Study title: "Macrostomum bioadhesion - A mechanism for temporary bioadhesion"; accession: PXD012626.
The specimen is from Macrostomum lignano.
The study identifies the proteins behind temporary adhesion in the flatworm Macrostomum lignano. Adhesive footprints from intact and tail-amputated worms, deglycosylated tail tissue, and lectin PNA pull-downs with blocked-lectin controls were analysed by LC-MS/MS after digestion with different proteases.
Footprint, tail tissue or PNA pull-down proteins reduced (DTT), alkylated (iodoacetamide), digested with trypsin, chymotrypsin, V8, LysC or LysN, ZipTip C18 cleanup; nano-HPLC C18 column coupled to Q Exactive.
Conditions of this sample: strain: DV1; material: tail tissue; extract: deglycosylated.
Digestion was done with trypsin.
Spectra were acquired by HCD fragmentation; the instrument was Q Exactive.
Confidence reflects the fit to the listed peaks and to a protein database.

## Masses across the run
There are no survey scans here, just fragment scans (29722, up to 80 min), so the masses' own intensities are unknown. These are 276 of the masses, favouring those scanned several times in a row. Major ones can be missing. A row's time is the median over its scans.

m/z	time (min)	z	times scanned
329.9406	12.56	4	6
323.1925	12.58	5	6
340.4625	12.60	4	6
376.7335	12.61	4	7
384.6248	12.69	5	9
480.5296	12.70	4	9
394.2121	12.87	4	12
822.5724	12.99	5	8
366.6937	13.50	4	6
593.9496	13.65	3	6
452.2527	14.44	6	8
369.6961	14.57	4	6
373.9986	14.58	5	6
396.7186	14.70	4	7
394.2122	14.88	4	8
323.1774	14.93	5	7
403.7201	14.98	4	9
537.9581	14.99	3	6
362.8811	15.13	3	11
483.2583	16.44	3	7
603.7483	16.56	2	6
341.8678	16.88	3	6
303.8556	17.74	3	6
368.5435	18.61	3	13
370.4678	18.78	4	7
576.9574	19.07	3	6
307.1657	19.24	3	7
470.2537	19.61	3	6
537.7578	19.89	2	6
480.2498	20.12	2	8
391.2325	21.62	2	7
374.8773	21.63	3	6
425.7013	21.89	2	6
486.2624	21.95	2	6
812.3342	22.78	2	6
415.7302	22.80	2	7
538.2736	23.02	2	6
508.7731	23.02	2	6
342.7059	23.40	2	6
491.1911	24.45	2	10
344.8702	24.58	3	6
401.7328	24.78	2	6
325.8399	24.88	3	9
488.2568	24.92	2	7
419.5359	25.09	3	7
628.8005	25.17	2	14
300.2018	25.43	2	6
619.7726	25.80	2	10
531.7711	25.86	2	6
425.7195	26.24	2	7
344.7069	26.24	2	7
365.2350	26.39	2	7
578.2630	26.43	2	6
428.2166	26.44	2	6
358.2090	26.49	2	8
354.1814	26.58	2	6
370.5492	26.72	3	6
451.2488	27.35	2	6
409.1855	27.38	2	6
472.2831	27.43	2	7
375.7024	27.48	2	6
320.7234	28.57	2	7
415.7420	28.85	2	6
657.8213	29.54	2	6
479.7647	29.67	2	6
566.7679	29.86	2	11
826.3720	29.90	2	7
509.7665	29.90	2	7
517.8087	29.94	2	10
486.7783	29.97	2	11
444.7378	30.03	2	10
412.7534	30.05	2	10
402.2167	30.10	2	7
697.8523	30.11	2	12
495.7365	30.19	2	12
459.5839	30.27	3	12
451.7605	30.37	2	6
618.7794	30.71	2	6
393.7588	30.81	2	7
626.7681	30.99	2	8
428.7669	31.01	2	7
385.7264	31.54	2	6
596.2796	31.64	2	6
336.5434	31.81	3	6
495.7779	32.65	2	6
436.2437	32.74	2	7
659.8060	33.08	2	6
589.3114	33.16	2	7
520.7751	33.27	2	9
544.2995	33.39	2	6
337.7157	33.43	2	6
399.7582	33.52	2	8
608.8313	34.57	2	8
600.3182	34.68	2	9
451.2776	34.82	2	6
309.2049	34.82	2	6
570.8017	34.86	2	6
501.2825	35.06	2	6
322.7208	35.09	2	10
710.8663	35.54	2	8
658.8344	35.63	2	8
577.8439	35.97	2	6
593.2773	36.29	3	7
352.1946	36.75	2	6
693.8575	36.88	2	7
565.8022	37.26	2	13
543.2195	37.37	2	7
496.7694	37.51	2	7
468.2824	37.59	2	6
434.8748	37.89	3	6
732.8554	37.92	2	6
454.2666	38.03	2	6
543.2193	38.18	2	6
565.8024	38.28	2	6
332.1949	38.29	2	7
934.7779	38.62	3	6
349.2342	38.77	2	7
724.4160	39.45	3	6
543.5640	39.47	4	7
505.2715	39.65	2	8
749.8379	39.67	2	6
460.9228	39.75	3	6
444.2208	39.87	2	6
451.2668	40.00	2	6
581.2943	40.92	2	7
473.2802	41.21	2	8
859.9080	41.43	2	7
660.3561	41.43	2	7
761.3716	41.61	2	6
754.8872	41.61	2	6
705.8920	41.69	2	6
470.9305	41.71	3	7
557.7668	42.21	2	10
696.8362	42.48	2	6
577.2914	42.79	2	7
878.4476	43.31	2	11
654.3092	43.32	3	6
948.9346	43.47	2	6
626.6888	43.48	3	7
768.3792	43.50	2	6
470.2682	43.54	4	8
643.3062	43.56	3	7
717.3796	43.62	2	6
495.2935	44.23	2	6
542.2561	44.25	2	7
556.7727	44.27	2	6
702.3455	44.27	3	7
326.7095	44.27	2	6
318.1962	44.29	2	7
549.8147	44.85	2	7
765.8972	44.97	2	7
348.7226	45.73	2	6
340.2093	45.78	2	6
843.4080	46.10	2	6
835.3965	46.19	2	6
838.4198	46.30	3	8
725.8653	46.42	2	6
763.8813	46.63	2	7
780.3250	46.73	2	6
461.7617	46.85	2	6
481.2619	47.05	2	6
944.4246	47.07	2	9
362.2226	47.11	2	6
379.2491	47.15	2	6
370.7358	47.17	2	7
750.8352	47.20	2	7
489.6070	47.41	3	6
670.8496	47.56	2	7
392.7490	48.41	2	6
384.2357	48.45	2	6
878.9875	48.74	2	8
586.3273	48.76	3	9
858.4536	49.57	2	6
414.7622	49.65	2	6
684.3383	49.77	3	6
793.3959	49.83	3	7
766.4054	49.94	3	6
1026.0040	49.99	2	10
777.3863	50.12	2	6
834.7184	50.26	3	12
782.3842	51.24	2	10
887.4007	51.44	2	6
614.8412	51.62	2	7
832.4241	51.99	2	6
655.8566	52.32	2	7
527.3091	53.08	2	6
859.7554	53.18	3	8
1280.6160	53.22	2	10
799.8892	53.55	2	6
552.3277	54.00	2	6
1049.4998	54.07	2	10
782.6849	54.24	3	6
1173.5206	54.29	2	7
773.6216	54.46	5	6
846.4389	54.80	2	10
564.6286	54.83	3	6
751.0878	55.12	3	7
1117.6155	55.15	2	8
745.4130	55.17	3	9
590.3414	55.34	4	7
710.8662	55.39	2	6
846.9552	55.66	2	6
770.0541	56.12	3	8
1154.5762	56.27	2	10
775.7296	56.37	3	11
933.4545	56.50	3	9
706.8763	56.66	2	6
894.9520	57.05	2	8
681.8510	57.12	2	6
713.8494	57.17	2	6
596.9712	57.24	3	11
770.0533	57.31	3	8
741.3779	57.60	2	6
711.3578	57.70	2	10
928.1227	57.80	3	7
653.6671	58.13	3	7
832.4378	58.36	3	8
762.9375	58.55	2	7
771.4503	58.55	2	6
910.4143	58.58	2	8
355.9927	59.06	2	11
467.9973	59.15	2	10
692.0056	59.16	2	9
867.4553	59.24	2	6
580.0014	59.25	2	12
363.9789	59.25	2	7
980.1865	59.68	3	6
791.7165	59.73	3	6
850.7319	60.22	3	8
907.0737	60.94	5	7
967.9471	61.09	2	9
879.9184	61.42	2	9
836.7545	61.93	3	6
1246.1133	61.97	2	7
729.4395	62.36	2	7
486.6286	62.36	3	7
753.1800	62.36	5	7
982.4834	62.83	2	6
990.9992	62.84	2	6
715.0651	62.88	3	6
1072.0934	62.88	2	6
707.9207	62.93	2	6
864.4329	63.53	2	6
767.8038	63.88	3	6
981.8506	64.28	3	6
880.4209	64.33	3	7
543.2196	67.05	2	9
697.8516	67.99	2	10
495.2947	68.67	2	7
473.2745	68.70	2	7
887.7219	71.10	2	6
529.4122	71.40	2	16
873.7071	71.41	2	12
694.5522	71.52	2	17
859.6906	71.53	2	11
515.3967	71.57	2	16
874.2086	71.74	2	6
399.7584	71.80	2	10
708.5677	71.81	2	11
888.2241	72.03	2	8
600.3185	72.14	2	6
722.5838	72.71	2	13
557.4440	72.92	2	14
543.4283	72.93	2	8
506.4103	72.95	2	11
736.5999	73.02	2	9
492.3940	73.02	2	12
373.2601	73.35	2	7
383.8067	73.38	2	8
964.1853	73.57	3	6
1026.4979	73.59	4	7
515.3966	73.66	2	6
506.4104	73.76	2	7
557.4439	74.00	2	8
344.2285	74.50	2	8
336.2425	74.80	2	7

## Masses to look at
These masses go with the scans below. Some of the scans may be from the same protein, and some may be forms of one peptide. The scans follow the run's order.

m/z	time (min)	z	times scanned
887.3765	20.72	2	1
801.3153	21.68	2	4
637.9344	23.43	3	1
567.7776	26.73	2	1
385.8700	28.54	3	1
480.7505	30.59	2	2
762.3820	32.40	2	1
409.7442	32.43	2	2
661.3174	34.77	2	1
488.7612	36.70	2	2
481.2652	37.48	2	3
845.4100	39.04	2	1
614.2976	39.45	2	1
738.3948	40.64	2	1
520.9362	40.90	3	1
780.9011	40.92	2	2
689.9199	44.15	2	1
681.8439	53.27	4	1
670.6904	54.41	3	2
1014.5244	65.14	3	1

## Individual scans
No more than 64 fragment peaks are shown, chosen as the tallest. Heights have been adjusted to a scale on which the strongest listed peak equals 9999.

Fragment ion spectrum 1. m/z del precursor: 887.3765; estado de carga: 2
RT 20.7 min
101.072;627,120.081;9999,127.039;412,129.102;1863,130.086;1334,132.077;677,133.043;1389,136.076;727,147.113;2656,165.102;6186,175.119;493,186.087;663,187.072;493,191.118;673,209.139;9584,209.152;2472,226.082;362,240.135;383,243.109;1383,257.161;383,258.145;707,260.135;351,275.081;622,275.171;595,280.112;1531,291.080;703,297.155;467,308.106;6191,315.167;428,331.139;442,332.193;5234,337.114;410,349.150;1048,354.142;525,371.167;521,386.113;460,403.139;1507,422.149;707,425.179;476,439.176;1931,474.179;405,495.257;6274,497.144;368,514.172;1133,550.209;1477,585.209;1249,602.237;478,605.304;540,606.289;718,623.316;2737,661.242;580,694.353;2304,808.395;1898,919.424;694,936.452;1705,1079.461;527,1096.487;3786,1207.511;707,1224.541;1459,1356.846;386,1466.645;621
Putative IDs:
1) FC[Carbamidomethyl]NQQC[Carbamidomethyl]QNAQYGQK	high, 99%
From: WSC domain-containing protein (BOX15_Mlig020751g3, A0A267H1W5)
Annotated peaks: imm Q (101.072) | imm F (120.081) | y1-H2O (129.102) | y1-NH3 (130.086) | imm C(cam) (133.043) | imm Y (136.076) | y1 (147.113) | internal NA (186.087) | internal NQ (243.109) | y2-H2O (257.161) | y2-NH3 (258.145) | internal C[Carbamidomethyl]N (275.081) | y2 (275.171) | a2 (280.112) | b2 (308.106) | y3-NH3 (315.167) | y3 (332.193) | internal QYG (349.150) | internal NQQ (371.167) | internal C[Carbamidomethyl]NQ (403.139) | b3 (422.149) | internal C[Carbamidomethyl]QNA (474.179) | y4 (495.257) | b4 (550.209) | y5-NH3 (606.289) | y5 (623.316) | b5-NH3 (661.242) | y6 (694.353) | y7 (808.395) | y8-NH3 (919.424) | y8 (936.452) | y9-NH3 (1079.461) | y9 (1096.487) | y10-NH3 (1207.511) | y10 (1224.541) | y12 (1466.645)

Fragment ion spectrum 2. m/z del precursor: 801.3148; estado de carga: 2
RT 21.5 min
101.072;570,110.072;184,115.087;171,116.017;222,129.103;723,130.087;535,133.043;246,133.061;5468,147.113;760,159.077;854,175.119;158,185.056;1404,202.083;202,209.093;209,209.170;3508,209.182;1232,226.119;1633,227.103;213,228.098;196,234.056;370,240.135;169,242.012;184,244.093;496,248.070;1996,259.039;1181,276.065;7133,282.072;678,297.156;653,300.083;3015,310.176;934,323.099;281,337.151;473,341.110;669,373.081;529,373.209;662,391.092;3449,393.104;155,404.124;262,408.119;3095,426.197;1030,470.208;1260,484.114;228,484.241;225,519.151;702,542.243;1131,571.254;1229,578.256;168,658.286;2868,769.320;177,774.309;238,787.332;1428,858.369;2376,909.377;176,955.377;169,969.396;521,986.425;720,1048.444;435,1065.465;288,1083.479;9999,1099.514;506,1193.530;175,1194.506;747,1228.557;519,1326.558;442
Putative IDs:
1) DC[Carbamidomethyl]DQPQAESTC[Carbamidomethyl]YK	high, 99%
From: Cellular nucleic acid-binding protein (A0A1I8I8S1)
Annotated peaks: imm Q (101.072) | y1-H2O (129.103) | y1-NH3 (130.087) | imm C(cam) (133.043) | y1 (147.113) | internal QP (226.119) | internal DQ (244.093) | a2 (248.070) | b2 (276.065) | internal PQA (297.156) | y2 (310.176) | b3-H2O (373.081) | b3 (391.092) | internal C[Carbamidomethyl]DQ (404.124) | internal PQAE (426.197) | y3 (470.208) | b4 (519.151) | y9++ (542.243) | y4 (571.254) | y5 (658.286) | y6-H2O (769.320) | y6 (787.332) | y7 (858.369) | y8-NH3 (969.396) | y8 (986.425) | y9-H2O (1065.465) | y9 (1083.479) | y10-H2O (1193.530) | y10-NH3 (1194.506) | y11 (1326.558)

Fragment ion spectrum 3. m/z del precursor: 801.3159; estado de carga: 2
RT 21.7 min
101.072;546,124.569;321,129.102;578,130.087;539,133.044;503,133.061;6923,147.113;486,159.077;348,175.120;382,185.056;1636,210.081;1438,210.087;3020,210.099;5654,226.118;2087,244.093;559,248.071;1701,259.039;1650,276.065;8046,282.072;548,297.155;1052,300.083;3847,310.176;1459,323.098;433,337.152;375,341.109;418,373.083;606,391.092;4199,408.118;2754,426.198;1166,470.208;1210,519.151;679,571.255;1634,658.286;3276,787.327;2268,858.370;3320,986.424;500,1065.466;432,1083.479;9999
Same precursor as scan 2 and at about the same time. Shared peaks include scan 2's y2, y3, y4, y5, y6, y7, y8 and y9.
Putative IDs:
1) DC[Carbamidomethyl]DQPQAESTC[Carbamidomethyl]YK	high, 99%
From: Cellular nucleic acid-binding protein (A0A1I8I8S1)
Annotated peaks: imm Q (101.072) | y1-H2O (129.102) | y1-NH3 (130.087) | imm C(cam) (133.044) | y1 (147.113) | internal QP (226.118) | internal DQ (244.093) | a2 (248.071) | b2 (276.065) | internal PQA (297.155) | y2 (310.176) | b3-H2O (373.083) | b3 (391.092) | internal PQAE (426.198) | y3 (470.208) | b4 (519.151) | y4 (571.255) | y5 (658.286) | y6 (787.327) | y7 (858.370) | y8 (986.424) | y9-H2O (1065.466) | y9 (1083.479)

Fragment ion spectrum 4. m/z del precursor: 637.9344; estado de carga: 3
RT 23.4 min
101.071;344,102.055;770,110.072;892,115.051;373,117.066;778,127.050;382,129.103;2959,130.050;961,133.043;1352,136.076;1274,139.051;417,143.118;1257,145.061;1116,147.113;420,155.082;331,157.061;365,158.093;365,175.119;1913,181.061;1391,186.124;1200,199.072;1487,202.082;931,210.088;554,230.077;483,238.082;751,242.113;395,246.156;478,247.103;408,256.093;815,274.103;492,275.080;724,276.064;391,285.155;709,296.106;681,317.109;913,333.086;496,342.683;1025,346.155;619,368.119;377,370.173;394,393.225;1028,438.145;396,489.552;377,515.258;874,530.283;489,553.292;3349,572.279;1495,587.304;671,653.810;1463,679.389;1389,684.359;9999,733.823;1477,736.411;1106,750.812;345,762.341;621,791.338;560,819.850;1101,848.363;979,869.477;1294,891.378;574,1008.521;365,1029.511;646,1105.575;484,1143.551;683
Putative IDs:
1) [Acetyl]-SSGGDC[Carbamidomethyl]YNC[Carbamidomethyl]GKPGHFAR	high, 99%
From: Cellular nucleic acid-binding protein (A0A1I8I8S1)
Annotated peaks: a1 (102.055) | imm H (110.072) | internal GG (115.051) | internal SG-CO (117.066) | internal SG-H2O (127.050) | b1 (130.050) | imm C(cam) (133.043) | imm Y (136.076) | internal SG (145.061) | internal PG (155.082) | y1-NH3 (158.093) | y1 (175.119) | internal GK (186.124) | b2-H2O (199.072) | internal SGG (202.082) | internal GGD (230.077) | y2 (246.156) | b3-H2O (256.093) | b3 (274.103) | internal NC[Carbamidomethyl] (275.080) | internal DC[Carbamidomethyl] (276.064) | internal SGGD (317.109) | internal GDC[Carbamidomethyl] (333.086) | y6++ (342.683) | internal C[Carbamidomethyl]GK (346.155) | y3 (393.225) | internal C[Carbamidomethyl]YN (438.145) | y9++ (515.258) | y4 (530.283) | y10++ (572.279) | y5 (587.304) | y11++ (653.810) | y6 (684.359) | y12++ (733.823) | y13++ (791.338) | y14++ (819.850) | y15++ (848.363) | y8 (869.477) | y9 (1029.511) | y10 (1143.551)
Apparently also in the isolation window: AVPGSQGPPPNVR, 2+, precursor 638.34. Ions: y6 (679.389) | y7 (736.411) | y10 (1008.521) | y11 (1105.575)

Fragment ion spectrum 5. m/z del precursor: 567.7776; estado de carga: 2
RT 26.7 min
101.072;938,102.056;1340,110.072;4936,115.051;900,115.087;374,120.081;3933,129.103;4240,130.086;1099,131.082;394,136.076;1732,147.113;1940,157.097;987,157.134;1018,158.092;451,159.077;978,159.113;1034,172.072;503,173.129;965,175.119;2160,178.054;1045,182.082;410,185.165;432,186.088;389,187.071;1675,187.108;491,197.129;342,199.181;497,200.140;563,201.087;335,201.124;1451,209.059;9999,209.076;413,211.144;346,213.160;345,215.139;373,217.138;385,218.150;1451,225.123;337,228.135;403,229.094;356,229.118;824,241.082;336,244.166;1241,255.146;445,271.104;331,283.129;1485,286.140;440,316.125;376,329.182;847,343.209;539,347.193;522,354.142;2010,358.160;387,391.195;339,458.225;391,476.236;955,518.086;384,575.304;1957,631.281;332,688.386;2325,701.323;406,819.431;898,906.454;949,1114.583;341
Putative IDs:
1) GGNSMIVEEAK	high, 99%
From: T-complex protein 1 subunit epsilon (A0A1I8GG38)
Annotated peaks: imm E (102.056) | b2 (115.051) | y1-H2O (129.103) | y1-NH3 (130.086) | y1 (147.113) | y2-H2O (200.140) | y2-NH3 (201.124) | y2 (218.150) | b3 (229.094) | b4 (316.125) | y3-H2O (329.182) | y3 (347.193) | internal VEE (358.160) | y4-H2O (458.225) | y4 (476.236) | y5 (575.304) | y6 (688.386) | y7 (819.431) | y8 (906.454)

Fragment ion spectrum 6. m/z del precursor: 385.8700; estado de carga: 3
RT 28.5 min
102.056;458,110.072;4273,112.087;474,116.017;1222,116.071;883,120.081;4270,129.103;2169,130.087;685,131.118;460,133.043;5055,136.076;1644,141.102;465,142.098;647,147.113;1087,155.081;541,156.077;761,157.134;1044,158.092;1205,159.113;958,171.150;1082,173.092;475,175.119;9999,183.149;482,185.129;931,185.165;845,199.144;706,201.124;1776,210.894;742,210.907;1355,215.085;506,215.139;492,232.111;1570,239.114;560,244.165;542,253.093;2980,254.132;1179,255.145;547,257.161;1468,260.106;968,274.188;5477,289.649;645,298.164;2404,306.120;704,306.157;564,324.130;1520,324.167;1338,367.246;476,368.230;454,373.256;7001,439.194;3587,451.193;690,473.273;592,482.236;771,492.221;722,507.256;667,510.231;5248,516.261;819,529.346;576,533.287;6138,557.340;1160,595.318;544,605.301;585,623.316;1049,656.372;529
Putative IDs:
1) SVHDALC[Carbamidomethyl]VVR	high, 99%
From: T-complex protein 1 subunit epsilon (A0A1I8GG38)
Annotated peaks: imm H (110.072) | imm R-NH3 (112.087) | imm C(cam) (133.043) | internal AL-CO (157.134) | y1-NH3 (158.092) | a2 (159.113) | internal VV-CO (171.150) | y1 (175.119) | internal AL (185.129) | internal VV (199.144) | internal C[Carbamidomethyl]V-CO (232.111) | internal HD (253.093) | y2-NH3 (257.161) | internal C[Carbamidomethyl]V (260.106) | y2 (274.188) | b3-H2O (306.157) | internal HDA (324.130) | b3 (324.167) | y3 (373.256) | b4 (439.194) | b9-H2O++ (482.236) | b5-H2O (492.221) | b5 (510.231) | y4-NH3 (516.261) | y4 (533.287) | a6 (595.318) | b6-H2O (605.301) | b6 (623.316)

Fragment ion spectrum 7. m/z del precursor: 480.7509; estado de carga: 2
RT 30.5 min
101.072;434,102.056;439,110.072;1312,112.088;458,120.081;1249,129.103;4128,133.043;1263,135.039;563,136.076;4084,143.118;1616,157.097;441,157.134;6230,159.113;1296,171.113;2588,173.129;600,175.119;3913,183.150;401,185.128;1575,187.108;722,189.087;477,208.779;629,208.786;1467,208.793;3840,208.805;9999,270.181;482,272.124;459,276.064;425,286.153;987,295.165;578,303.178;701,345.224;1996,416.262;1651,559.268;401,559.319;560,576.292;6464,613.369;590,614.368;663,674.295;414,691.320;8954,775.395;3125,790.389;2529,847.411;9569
Putative IDs:
1) LGVDC[Carbamidomethyl]LQR	high, 99%
From: T-complex protein 1 subunit epsilon (A0A1I8GG38)
Annotated peaks: imm Q (101.072) | imm R-NH3 (112.088) | internal GV-CO (129.103) | imm C(cam) (133.043) | a2 (143.118) | internal GV (157.097) | b2 (171.113) | y1 (175.119) | b3 (270.181) | internal GVD (272.124) | internal DC[Carbamidomethyl] (276.064) | y2-NH3 (286.153) | y2 (303.178) | y3 (416.262) | y4-NH3 (559.268) | y4 (576.292) | y5-NH3 (674.295) | y5 (691.320) | y6 (790.389) | y7 (847.411)

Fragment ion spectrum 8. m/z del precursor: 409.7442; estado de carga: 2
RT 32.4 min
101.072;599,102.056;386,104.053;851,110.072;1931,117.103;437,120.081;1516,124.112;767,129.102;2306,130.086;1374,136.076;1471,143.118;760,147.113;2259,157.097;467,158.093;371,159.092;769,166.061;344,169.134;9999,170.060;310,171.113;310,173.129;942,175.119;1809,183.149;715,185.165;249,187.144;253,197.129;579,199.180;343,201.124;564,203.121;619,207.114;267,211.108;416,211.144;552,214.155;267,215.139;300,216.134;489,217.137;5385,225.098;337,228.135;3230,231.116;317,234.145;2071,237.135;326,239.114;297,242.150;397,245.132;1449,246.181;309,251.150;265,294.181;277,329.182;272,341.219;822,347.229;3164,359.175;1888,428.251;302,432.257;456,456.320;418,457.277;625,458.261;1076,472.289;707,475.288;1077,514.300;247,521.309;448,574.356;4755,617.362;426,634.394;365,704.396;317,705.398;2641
Putative IDs:
1) LMVQLSK	high, 98%
From: T-complex protein 1 subunit epsilon (A0A1I8GG38)
Annotated peaks: imm Q (101.072) | imm M (104.053) | y1-H2O (129.102) | y1-NH3 (130.086) | y1 (147.113) | y2-H2O (216.134) | a2 (217.137) | y2 (234.145) | b2 (245.132) | internal QLS (329.182) | internal VQL (341.219) | y3 (347.229) | internal MVQ (359.175) | internal VQLS (428.251) | y4-H2O (457.277) | y4-NH3 (458.261) | y4 (475.288) | y5 (574.356) | y6 (705.398)

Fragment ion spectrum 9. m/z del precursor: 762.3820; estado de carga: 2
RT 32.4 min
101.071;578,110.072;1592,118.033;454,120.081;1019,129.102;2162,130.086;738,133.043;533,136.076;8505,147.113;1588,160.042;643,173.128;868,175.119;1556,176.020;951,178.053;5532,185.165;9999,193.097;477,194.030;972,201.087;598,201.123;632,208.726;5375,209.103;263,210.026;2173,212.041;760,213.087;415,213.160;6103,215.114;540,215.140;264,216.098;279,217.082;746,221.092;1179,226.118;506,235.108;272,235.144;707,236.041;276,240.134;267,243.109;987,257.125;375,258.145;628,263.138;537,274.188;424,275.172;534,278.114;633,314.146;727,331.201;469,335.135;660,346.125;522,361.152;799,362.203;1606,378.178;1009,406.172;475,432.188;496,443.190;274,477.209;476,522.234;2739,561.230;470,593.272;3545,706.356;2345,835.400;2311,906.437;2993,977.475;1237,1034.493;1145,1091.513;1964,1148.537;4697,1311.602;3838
Putative IDs:
1) IVYGGGAAELAC[Carbamidomethyl]SQK	high, 99%
From: T-complex protein 1 subunit epsilon (A0A1I8GG38)
Annotated peaks: imm Q (101.071) | y1-H2O (129.102) | y1-NH3 (130.086) | imm C(cam) (133.043) | imm Y (136.076) | y1 (147.113) | a2 (185.165) | internal YG-CO (193.097) | internal AE (201.087) | b2 (213.160) | internal SQ (216.098) | internal YG (221.092) | internal VY-CO (235.144) | internal GGGA (243.109) | internal GGAA (257.125) | y2-NH3 (258.145) | internal VY (263.138) | y2 (275.172) | internal YGG (278.114) | internal YGGG (335.135) | y3 (362.203) | internal LAC[Carbamidomethyl]S (432.188) | y4 (522.234) | y5 (593.272) | y6 (706.356) | y7 (835.400) | y8 (906.437) | y9 (977.475) | y10 (1034.493) | y11 (1091.513) | y12 (1148.537) | y13 (1311.602)

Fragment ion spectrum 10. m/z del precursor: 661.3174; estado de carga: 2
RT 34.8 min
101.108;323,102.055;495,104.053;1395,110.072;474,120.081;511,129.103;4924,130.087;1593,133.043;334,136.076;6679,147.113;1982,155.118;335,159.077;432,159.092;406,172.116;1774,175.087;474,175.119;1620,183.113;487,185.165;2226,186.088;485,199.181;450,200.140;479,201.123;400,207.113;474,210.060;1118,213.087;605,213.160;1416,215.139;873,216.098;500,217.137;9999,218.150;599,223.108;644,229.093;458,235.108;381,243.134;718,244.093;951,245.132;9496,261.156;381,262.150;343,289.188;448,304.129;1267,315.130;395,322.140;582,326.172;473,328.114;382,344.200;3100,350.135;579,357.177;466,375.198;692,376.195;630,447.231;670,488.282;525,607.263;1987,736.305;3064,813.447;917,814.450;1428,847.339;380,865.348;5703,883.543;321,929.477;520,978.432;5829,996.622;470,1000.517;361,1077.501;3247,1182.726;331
Putative IDs:
1) MLVIEEC[Carbamidomethyl]ANSR	high, 99%
From: T-complex protein 1 subunit epsilon (A0A1I8GG38)
Annotated peaks: imm E (102.055) | imm M (104.053) | imm C(cam) (133.043) | y1 (175.119) | internal LV-CO (185.165) | internal AN (186.088) | internal LV (213.160) | internal IE-CO (215.139) | a2 (217.137) | internal IE (243.134) | b2 (245.132) | y2 (262.150) | b3 (344.200) | y3 (376.195) | y4 (447.231) | y5 (607.263) | y6 (736.305) | y7-H2O (847.339) | y7 (865.348) | y8 (978.432) | y9 (1077.501)

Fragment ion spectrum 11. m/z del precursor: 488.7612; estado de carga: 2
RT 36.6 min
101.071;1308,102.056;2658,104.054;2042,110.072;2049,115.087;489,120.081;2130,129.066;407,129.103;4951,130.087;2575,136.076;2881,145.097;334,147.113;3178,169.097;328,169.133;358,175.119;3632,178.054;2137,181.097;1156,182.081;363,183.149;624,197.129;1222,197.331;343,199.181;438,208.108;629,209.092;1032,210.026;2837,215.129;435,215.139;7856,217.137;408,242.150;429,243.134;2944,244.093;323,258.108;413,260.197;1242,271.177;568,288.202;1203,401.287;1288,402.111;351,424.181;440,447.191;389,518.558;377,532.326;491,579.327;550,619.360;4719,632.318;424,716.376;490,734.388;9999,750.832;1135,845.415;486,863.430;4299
Putative IDs:
1) LEDSMLIR	high, 99%
From: T-complex protein 1 subunit epsilon (A0A1I8GG38)
Annotated peaks: imm E (102.056) | imm M (104.054) | y1 (175.119) | a2 (215.139) | b2 (243.134) | y2-NH3 (271.177) | y2 (288.202) | y3 (401.287) | internal DSML (447.191) | y4 (532.326) | y5 (619.360) | y6-H2O (716.376) | y6 (734.388) | y7-H2O (845.415) | y7 (863.430)

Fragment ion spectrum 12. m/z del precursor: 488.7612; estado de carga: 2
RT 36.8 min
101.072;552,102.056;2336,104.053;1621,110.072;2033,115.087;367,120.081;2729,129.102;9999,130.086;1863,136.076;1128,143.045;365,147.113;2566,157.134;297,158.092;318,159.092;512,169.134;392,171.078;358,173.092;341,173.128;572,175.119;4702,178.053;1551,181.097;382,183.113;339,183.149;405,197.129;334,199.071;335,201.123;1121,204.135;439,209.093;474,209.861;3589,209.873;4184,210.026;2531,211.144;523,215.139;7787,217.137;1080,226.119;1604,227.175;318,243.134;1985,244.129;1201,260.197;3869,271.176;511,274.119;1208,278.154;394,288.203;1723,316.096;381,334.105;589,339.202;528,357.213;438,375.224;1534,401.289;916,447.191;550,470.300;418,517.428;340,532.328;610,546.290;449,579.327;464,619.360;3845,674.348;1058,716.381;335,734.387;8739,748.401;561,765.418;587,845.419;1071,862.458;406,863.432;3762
The same precursor as scan 11 and at about the same time. The peaks in common include that scan's b2, y1, y2, y3, y4, y5, y6 and y7.
Putative IDs:
1) LEDSMLIR	high, 99%
From: T-complex protein 1 subunit epsilon (A0A1I8GG38)
Annotated peaks: imm E (102.056) | imm M (104.053) | y1-NH3 (158.092) | y1 (175.119) | a2 (215.139) | b2 (243.134) | y2-NH3 (271.176) | y2 (288.203) | internal DSM-H2O (316.096) | internal DSM (334.105) | y3 (401.289) | internal DSML (447.191) | y4 (532.328) | y5 (619.360) | y6-H2O (716.381) | y6 (734.387) | y7-H2O (845.419) | y7 (863.432)

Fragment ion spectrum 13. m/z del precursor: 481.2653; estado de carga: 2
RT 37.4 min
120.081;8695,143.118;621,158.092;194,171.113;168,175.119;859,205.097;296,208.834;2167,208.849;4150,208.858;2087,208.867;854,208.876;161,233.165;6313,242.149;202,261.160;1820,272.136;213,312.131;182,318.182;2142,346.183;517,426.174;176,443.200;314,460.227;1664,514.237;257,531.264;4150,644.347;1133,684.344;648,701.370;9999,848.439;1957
Putative IDs:
1) LFGLANGNR	high, 99%
From: WSC domain-containing protein (BOX15_Mlig020751g3, A0A267H1W5)
Annotated peaks: imm F (120.081) | internal GL-CO (143.118) | y1-NH3 (158.092) | internal GL (171.113) | y1 (175.119) | internal FG (205.097) | a2 (233.165) | internal GLA (242.149) | b2 (261.160) | y2-NH3 (272.136) | b3 (318.182) | y3 (346.183) | y4-NH3 (443.200) | y4 (460.227) | y5-NH3 (514.237) | y5 (531.264) | y6 (644.347) | y7-NH3 (684.344) | y7 (701.370) | y8 (848.439)

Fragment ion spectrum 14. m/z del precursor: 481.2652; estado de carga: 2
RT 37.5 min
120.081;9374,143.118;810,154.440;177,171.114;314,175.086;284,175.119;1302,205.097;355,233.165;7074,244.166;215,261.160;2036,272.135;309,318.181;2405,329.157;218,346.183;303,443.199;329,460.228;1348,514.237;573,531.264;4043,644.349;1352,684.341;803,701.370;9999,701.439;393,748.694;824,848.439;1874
The same precursor as scan 13 and at about the same time. Recurring here: that scan's b3, y1, y3, y4, y5, y6, y7 and y8.
Putative IDs:
1) LFGLANGNR	high, 99%
From: WSC domain-containing protein (BOX15_Mlig020751g3, A0A267H1W5)
Annotated peaks: imm F (120.081) | internal GL-CO (143.118) | internal GL (171.114) | y1 (175.119) | internal FG (205.097) | a2 (233.165) | b2 (261.160) | y2-NH3 (272.135) | b3 (318.181) | y3-NH3 (329.157) | y3 (346.183) | y4-NH3 (443.199) | y4 (460.228) | y5-NH3 (514.237) | y5 (531.264) | y6 (644.349) | y7-NH3 (684.341) | y7 (701.370) | y8 (848.439)

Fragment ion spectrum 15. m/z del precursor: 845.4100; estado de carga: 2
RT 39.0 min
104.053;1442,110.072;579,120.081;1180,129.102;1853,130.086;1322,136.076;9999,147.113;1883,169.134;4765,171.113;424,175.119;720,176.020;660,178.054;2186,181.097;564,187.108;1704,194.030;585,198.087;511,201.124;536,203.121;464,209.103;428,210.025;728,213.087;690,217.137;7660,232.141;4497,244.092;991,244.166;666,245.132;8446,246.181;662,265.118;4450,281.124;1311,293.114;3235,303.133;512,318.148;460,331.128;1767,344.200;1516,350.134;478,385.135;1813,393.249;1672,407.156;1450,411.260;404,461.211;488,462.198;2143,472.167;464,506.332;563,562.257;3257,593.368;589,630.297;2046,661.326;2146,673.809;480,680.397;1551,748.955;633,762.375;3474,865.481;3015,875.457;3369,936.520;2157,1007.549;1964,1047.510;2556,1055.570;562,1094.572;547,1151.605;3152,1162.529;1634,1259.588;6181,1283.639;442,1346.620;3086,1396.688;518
Putative IDs:
1) LMVSPDGDLTVTNDGR	high, 99%
From: T-complex protein 1 subunit epsilon (A0A1I8GG38)
Annotated peaks: imm M (104.053) | y1 (175.119) | internal VS (187.108) | internal TV (201.124) | internal PD (213.087) | a2 (217.137) | y2 (232.141) | b2 (245.132) | internal MVS (318.148) | b3 (344.200) | internal PDGD (385.135) | y4 (461.211) | y5 (562.257) | y12++ (630.297) | y6 (661.326) | y13++ (673.809) | y7 (762.375) | y8 (875.457) | y10 (1047.510) | y11 (1162.529) | y12 (1259.588) | y13 (1346.620)
Apparently also in the isolation window: YEGGMGSAAGQSSLFVK, 2+, precursor 844.90. Ions: y1 (147.113) | y2 (246.181) | b2 (293.114) | b3 (350.134) | y3 (393.249) | b4 (407.156) | y4 (506.332) | y5 (593.368) | y6 (680.397) | y8 (865.481) | y9 (936.520) | y10 (1007.549) | y12 (1151.605) | y15 (1396.688)

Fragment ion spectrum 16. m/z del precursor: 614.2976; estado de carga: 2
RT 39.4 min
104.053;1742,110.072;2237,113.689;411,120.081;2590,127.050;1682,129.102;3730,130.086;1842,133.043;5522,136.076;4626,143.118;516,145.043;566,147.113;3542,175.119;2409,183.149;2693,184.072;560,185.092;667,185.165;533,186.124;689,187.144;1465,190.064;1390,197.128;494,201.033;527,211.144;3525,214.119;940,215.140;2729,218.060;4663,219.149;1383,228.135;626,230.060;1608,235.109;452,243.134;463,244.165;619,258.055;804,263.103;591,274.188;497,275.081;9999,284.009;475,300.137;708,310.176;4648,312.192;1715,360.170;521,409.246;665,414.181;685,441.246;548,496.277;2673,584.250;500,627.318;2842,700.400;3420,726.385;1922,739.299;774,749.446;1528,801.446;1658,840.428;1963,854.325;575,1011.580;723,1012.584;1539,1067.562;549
Putative IDs:
1) C[Carbamidomethyl]GGLNVMSVYK	high, 99%
From: WSC domain-containing protein (BOX15_Mlig020751g3, A0A267H1W5)
Annotated peaks: imm M (104.053) | y1-H2O (129.102) | y1-NH3 (130.086) | a1 (133.043) | imm Y (136.076) | y1 (147.113) | internal NV-CO (186.124) | a2 (190.064) | internal NV (214.119) | b2 (218.060) | internal LN (228.135) | b3 (275.081) | y2 (310.176) | y3 (409.246) | y4 (496.277) | b6-NH3 (584.250) | y5 (627.318) | y6 (726.385) | y7 (840.428) | y10 (1067.562)

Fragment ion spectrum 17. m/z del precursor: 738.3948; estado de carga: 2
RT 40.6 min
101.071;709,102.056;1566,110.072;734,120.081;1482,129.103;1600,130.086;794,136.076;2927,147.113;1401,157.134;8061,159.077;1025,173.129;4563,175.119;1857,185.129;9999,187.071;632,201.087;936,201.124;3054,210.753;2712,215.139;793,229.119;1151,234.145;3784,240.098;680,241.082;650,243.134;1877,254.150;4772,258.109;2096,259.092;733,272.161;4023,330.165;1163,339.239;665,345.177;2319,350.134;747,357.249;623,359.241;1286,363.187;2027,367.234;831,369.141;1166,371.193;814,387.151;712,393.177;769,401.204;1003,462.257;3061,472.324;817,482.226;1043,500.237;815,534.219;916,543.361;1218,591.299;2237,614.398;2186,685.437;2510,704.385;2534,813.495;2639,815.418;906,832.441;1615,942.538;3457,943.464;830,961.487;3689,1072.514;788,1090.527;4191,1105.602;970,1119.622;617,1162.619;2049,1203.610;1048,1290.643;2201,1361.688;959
Putative IDs:
1) IAEGYEQAAAIAIR	high, 99%
From: T-complex protein 1 subunit epsilon (A0A1I8GG38)
Annotated peaks: imm Q (101.071) | imm E (102.056) | imm Y (136.076) | a2 (157.134) | y1 (175.119) | b2 (185.129) | internal AEG-H2O (240.098) | internal AEG (258.109) | internal EGY (350.134) | y3 (359.241) | b4 (371.193) | y4 (472.324) | y5 (543.361) | y6 (614.398) | y7 (685.437) | y8 (813.495) | y9 (942.538) | y10 (1105.602) | y11 (1162.619)
Apparently also in the isolation window: IASLEEQLEVESK, 2+, precursor 737.89. Ions: y1 (147.113) | y2 (234.145) | b3 (272.161) | y3 (363.187) | y4 (462.257) | y5 (591.299) | y6 (704.385) | y7 (832.441) | y8 (961.487) | y9 (1090.527) | y10 (1203.610) | y11 (1290.643) | y12 (1361.688)

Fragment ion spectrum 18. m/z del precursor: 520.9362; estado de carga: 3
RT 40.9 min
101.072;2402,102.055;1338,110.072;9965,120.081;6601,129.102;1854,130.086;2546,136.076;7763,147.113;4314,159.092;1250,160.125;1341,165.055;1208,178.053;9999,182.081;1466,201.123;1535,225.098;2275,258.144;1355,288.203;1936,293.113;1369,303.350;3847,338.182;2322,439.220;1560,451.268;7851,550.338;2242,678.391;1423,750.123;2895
Putative IDs:
1) HSLLVQTVEDYEK	high, 99%
From: T-complex protein 1 subunit epsilon (A0A1I8GG38)
Annotated peaks: imm Q (101.072) | imm E (102.055) | imm H (110.072) | y1-H2O (129.102) | y1-NH3 (130.086) | imm Y (136.076) | y1 (147.113) | internal SL (201.123) | b2 (225.098) | y2-H2O (258.144) | internal YE (293.113) | b3 (338.182) | y3 (439.220) | b4 (451.268) | b5 (550.338) | b6 (678.391)

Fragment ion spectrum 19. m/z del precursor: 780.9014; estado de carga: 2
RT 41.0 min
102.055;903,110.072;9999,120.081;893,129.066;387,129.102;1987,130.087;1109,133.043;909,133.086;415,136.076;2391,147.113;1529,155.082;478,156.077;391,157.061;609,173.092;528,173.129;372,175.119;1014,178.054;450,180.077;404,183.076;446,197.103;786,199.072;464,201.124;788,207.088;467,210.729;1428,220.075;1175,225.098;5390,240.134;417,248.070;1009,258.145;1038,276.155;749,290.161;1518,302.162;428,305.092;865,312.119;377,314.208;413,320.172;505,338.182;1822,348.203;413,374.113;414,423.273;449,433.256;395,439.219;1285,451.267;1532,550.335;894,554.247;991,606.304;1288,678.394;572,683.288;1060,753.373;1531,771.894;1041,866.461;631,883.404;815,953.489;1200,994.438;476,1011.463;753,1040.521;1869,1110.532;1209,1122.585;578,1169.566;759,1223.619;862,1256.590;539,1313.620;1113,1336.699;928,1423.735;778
The same neutral mass as scan 18, at another charge and at about the same time. Shared peaks include scan 18's b2, b3, b4, b5, b6, y1 and y3.
Putative IDs:
1) HSLLVQTVEDYEK	high, 99%
From: T-complex protein 1 subunit epsilon (A0A1I8GG38)
Annotated peaks: imm E (102.055) | imm H (110.072) | y1-H2O (129.102) | y1-NH3 (130.087) | imm Y (136.076) | y1 (147.113) | internal SL-CO (173.129) | a2 (197.103) | internal SL (201.124) | b2-H2O (207.088) | b2 (225.098) | y2-H2O (258.145) | y2 (276.155) | internal SLL (314.208) | b3-H2O (320.172) | b3 (338.182) | a4 (423.273) | b4-H2O (433.256) | y3 (439.219) | b4 (451.267) | b5 (550.335) | y4 (554.247) | b6 (678.394) | y5 (683.288) | precursor-H2O++ (771.894) | y7 (883.404) | y8-NH3 (994.438) | y8 (1011.463) | y9 (1110.532) | b10 (1122.585) | y10 (1223.619) | y11 (1336.699) | y12 (1423.735)

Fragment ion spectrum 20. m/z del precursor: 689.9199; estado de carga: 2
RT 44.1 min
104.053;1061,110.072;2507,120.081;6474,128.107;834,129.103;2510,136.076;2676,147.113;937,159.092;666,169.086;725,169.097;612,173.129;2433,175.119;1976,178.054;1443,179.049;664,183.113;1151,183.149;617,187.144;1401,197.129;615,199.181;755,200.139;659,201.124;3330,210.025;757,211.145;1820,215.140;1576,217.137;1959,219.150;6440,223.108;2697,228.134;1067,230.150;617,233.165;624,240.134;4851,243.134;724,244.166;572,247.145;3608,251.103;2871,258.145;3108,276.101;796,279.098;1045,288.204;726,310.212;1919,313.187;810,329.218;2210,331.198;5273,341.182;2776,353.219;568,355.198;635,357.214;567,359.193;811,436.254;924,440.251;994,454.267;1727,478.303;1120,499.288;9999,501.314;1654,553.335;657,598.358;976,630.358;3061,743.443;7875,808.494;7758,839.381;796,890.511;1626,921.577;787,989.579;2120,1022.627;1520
Putative IDs:
1) VTGVTIPLVPAPSK	high, 99%
From: WSC domain-containing protein (BOX15_Mlig020751g3, A0A267H1W5)
Annotated peaks: y1-H2O (129.103) | y1 (147.113) | a2 (173.129) | b2-H2O (183.113) | b2 (201.124) | a3 (230.150) | b3-H2O (240.134) | b3 (258.145) | internal PLV (310.212) | y3-H2O (313.187) | a4 (329.218) | y3 (331.198) | b4 (357.214) | internal TGVT (359.193) | b5-H2O (440.251) | internal PLVPA (478.303) | y5 (499.288) | b6-H2O (553.335) | y6 (598.358) | y8 (808.494) | y9 (921.577) | y10 (1022.627)

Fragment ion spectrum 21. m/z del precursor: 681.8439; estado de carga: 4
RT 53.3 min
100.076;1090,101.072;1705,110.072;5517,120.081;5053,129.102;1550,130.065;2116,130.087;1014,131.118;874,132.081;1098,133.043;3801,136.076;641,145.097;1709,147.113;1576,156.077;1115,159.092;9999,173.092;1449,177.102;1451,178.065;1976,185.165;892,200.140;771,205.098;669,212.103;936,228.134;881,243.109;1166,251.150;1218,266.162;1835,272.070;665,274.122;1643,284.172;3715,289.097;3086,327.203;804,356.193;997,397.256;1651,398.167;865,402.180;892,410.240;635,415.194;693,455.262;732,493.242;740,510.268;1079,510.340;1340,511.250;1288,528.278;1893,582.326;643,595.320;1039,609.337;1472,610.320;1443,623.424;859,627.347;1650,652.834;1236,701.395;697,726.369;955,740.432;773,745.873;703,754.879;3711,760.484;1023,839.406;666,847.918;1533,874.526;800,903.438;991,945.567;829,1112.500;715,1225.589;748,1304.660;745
Putative IDs:
1) ATGANLVIC[Carbamidomethyl]QWGFDDEANHLLLHK selected as M+2	high, 99%
From: T-complex protein 1 subunit epsilon (A0A1I8GG38)
Annotated peaks: imm Q (101.072) | imm H (110.072) | imm F (120.081) | y1-H2O (129.102) | y1-NH3 (130.087) | imm C(cam) (133.043) | a2 (145.097) | y1 (147.113) | imm W (159.092) | b2 (173.092) | internal GF-CO (177.102) | internal NL-CO (200.140) | internal GF (205.098) | b3-H2O (212.103) | internal NL (228.134) | internal GAN (243.109) | internal HL (251.150) | y2-H2O (266.162) | internal IC[Carbamidomethyl] (274.122) | y2 (284.172) | internal C[Carbamidomethyl]Q (289.097) | internal NLV (327.203) | internal GANL (356.193) | y3 (397.256) | b5-NH3 (398.167) | internal IC[Carbamidomethyl]Q (402.180) | b5 (415.194) | b6-H2O (510.268) | y4 (510.340) | b6-NH3 (511.250) | b6 (528.278) | y10++ (595.320) | b7-H2O (609.337) | b7-NH3 (610.320) | y5 (623.424) | b7 (627.347) | y11++ (652.834) | y12++ (726.369) | b8 (740.432) | y13-H2O++ (745.873) | y13++ (754.879) | y6 (760.484) | y14-NH3++ (839.406) | y14++ (847.918) | y7 (874.526) | y15-NH3++ (903.438) | y8 (945.567) | y11 (1304.660)

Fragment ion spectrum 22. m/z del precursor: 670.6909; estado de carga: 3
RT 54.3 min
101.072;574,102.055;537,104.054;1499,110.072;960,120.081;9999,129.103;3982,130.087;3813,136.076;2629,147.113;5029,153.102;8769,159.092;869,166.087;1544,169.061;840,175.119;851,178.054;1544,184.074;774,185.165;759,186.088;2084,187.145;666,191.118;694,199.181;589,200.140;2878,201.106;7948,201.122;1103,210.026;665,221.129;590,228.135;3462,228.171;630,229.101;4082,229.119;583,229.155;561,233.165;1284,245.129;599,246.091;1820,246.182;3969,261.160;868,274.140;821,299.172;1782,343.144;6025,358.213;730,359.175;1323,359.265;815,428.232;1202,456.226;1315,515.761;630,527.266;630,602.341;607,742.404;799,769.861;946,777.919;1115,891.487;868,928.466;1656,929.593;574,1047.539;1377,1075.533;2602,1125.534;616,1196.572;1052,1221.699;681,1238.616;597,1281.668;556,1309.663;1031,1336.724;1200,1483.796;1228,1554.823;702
Putative IDs:
1) PMNLAFDEYGRPFIIVK	high, 99%
From: T-complex protein 1 subunit epsilon (A0A1I8GG38)
Annotated peaks: imm E (102.055) | imm M (104.054) | imm F (120.081) | y1-H2O (129.103) | y1-NH3 (130.087) | imm Y (136.076) | y1 (147.113) | internal NL-CO (200.140) | a2 (201.106) | internal NL (228.135) | y2-H2O (228.171) | b2 (229.101) | y2-NH3 (229.155) | internal FI-CO (233.165) | internal PF (245.129) | internal MN (246.091) | y2 (246.182) | internal FI (261.160) | internal NLA (299.172) | b3 (343.144) | internal PFI (358.213) | internal MNL (359.175) | y3 (359.265) | a4 (428.232) | b4 (456.226) | b5 (527.266) | y12++ (742.404) | b13++ (769.861) | y13++ (777.919) | y15++ (891.487) | y8 (929.593) | y10 (1221.699) | y11 (1336.724) | y12 (1483.796) | y13 (1554.823)

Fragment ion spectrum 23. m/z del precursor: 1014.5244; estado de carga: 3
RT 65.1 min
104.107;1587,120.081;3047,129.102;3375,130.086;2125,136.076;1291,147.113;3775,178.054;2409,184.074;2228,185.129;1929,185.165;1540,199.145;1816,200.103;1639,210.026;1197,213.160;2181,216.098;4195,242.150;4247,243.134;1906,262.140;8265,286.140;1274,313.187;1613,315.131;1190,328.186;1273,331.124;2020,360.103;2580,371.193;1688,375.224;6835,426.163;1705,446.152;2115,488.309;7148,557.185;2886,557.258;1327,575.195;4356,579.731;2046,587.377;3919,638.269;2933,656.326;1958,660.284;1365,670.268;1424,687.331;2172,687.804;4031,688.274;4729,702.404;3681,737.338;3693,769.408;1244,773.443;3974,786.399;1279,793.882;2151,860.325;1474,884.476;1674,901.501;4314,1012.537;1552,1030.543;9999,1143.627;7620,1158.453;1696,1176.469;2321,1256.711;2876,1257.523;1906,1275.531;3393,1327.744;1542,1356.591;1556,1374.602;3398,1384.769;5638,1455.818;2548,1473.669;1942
Putative IDs:
1) SQDDEIGDGTTGVVVLAGALLEQADVLLDK	high, 99%
From: T-complex protein 1 subunit epsilon (A0A1I8GG38)
Annotated peaks: y1-H2O (129.102) | y1-NH3 (130.086) | y1 (147.113) | internal LA (185.129) | internal VL-CO (185.165) | internal VV (199.145) | internal QA (200.103) | internal VL (213.160) | b2 (216.098) | internal LAG (242.150) | internal EI (243.134) | y2 (262.140) | internal IGD (286.140) | internal LAGA (313.187) | internal QAD (315.131) | internal DVL (328.186) | b3 (331.124) | internal DDE (360.103) | internal LEQ (371.193) | y3 (375.224) | b4 (446.152) | y4 (488.309) | b5-H2O (557.185) | b5 (575.195) | y5 (587.377) | a6 (660.284) | b6-H2O (670.268) | b6 (688.274) | y6 (702.404) | y7 (773.443) | b8 (860.325) | y8-NH3 (884.476) | y8 (901.501) | y9-H2O (1012.537) | y9 (1030.543) | y10 (1143.627) | b12-H2O (1158.453) | b12 (1176.469) | y11 (1256.711) | b13-H2O (1257.523) | b13 (1275.531) | y12 (1327.744) | b14-H2O (1356.591) | b14 (1374.602) | y13 (1384.769) | y14 (1455.818) | b15 (1473.669)

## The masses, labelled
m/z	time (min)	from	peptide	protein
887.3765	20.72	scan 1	FC[Carbamidomethyl]NQQC[Carbamidomethyl]QNAQYGQK	WSC domain-containing protein (A0A267H1W5)
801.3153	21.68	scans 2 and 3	DC[Carbamidomethyl]DQPQAESTC[Carbamidomethyl]YK	Cellular nucleic acid-binding protein (A0A1I8I8S1)
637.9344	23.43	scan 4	[Acetyl]-SSGGDC[Carbamidomethyl]YNC[Carbamidomethyl]GKPGHFAR	Cellular nucleic acid-binding protein (A0A1I8I8S1)
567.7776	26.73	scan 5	GGNSMIVEEAK	T-complex protein 1 subunit epsilon (A0A1I8GG38)
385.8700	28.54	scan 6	SVHDALC[Carbamidomethyl]VVR	T-complex protein 1 subunit epsilon (A0A1I8GG38)
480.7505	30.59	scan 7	LGVDC[Carbamidomethyl]LQR	T-complex protein 1 subunit epsilon (A0A1I8GG38)
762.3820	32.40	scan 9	IVYGGGAAELAC[Carbamidomethyl]SQK	T-complex protein 1 subunit epsilon (A0A1I8GG38)
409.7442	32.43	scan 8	LMVQLSK	T-complex protein 1 subunit epsilon (A0A1I8GG38)
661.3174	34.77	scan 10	MLVIEEC[Carbamidomethyl]ANSR	T-complex protein 1 subunit epsilon (A0A1I8GG38)
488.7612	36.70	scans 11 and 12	LEDSMLIR	T-complex protein 1 subunit epsilon (A0A1I8GG38)
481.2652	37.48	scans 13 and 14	LFGLANGNR	WSC domain-containing protein (A0A267H1W5)
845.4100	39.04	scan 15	LMVSPDGDLTVTNDGR	T-complex protein 1 subunit epsilon (A0A1I8GG38)
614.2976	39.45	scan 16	C[Carbamidomethyl]GGLNVMSVYK	WSC domain-containing protein (A0A267H1W5)
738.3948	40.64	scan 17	IAEGYEQAAAIAIR	T-complex protein 1 subunit epsilon (A0A1I8GG38)
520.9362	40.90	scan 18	HSLLVQTVEDYEK	T-complex protein 1 subunit epsilon (A0A1I8GG38)
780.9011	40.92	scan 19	HSLLVQTVEDYEK	T-complex protein 1 subunit epsilon (A0A1I8GG38)
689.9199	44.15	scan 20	VTGVTIPLVPAPSK	WSC domain-containing protein (A0A267H1W5)
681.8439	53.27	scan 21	ATGANLVIC[Carbamidomethyl]QWGFDDEANHLLLHK selected as M+2	T-complex protein 1 subunit epsilon (A0A1I8GG38)
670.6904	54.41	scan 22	PMNLAFDEYGRPFIIVK	T-complex protein 1 subunit epsilon (A0A1I8GG38)
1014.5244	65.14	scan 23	SQDDEIGDGTTGVVVLAGALLEQADVLLDK	T-complex protein 1 subunit epsilon (A0A1I8GG38)

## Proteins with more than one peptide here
- Scans 1, 13, 14, 16 and 20: 4 peptides of WSC domain-containing protein (BOX15_Mlig020751g3, A0A267H1W5). These scans cover residues 100-124, 163-171 and 188-201 of its 218 residues.
- Scans 2, 3 and 4: 2 peptides of Cellular nucleic acid-binding protein (A0A1I8I8S1). These scans cover residues 13-29 and 221-233 of its 248 residues.
- Scans 5, 6, 7, 8, 9, 10, 11, 12, 15, 17, 18, 19, 21, 22 and 23: 13 peptides of T-complex protein 1 subunit epsilon (A0A1I8GG38). These scans cover residues 9-25, 65-80, 95-131, 138-151, 224-231, 269-281, 299-322, 376-386, 394-404, 406-415, 423-437 and 495-502 of its 553 residues.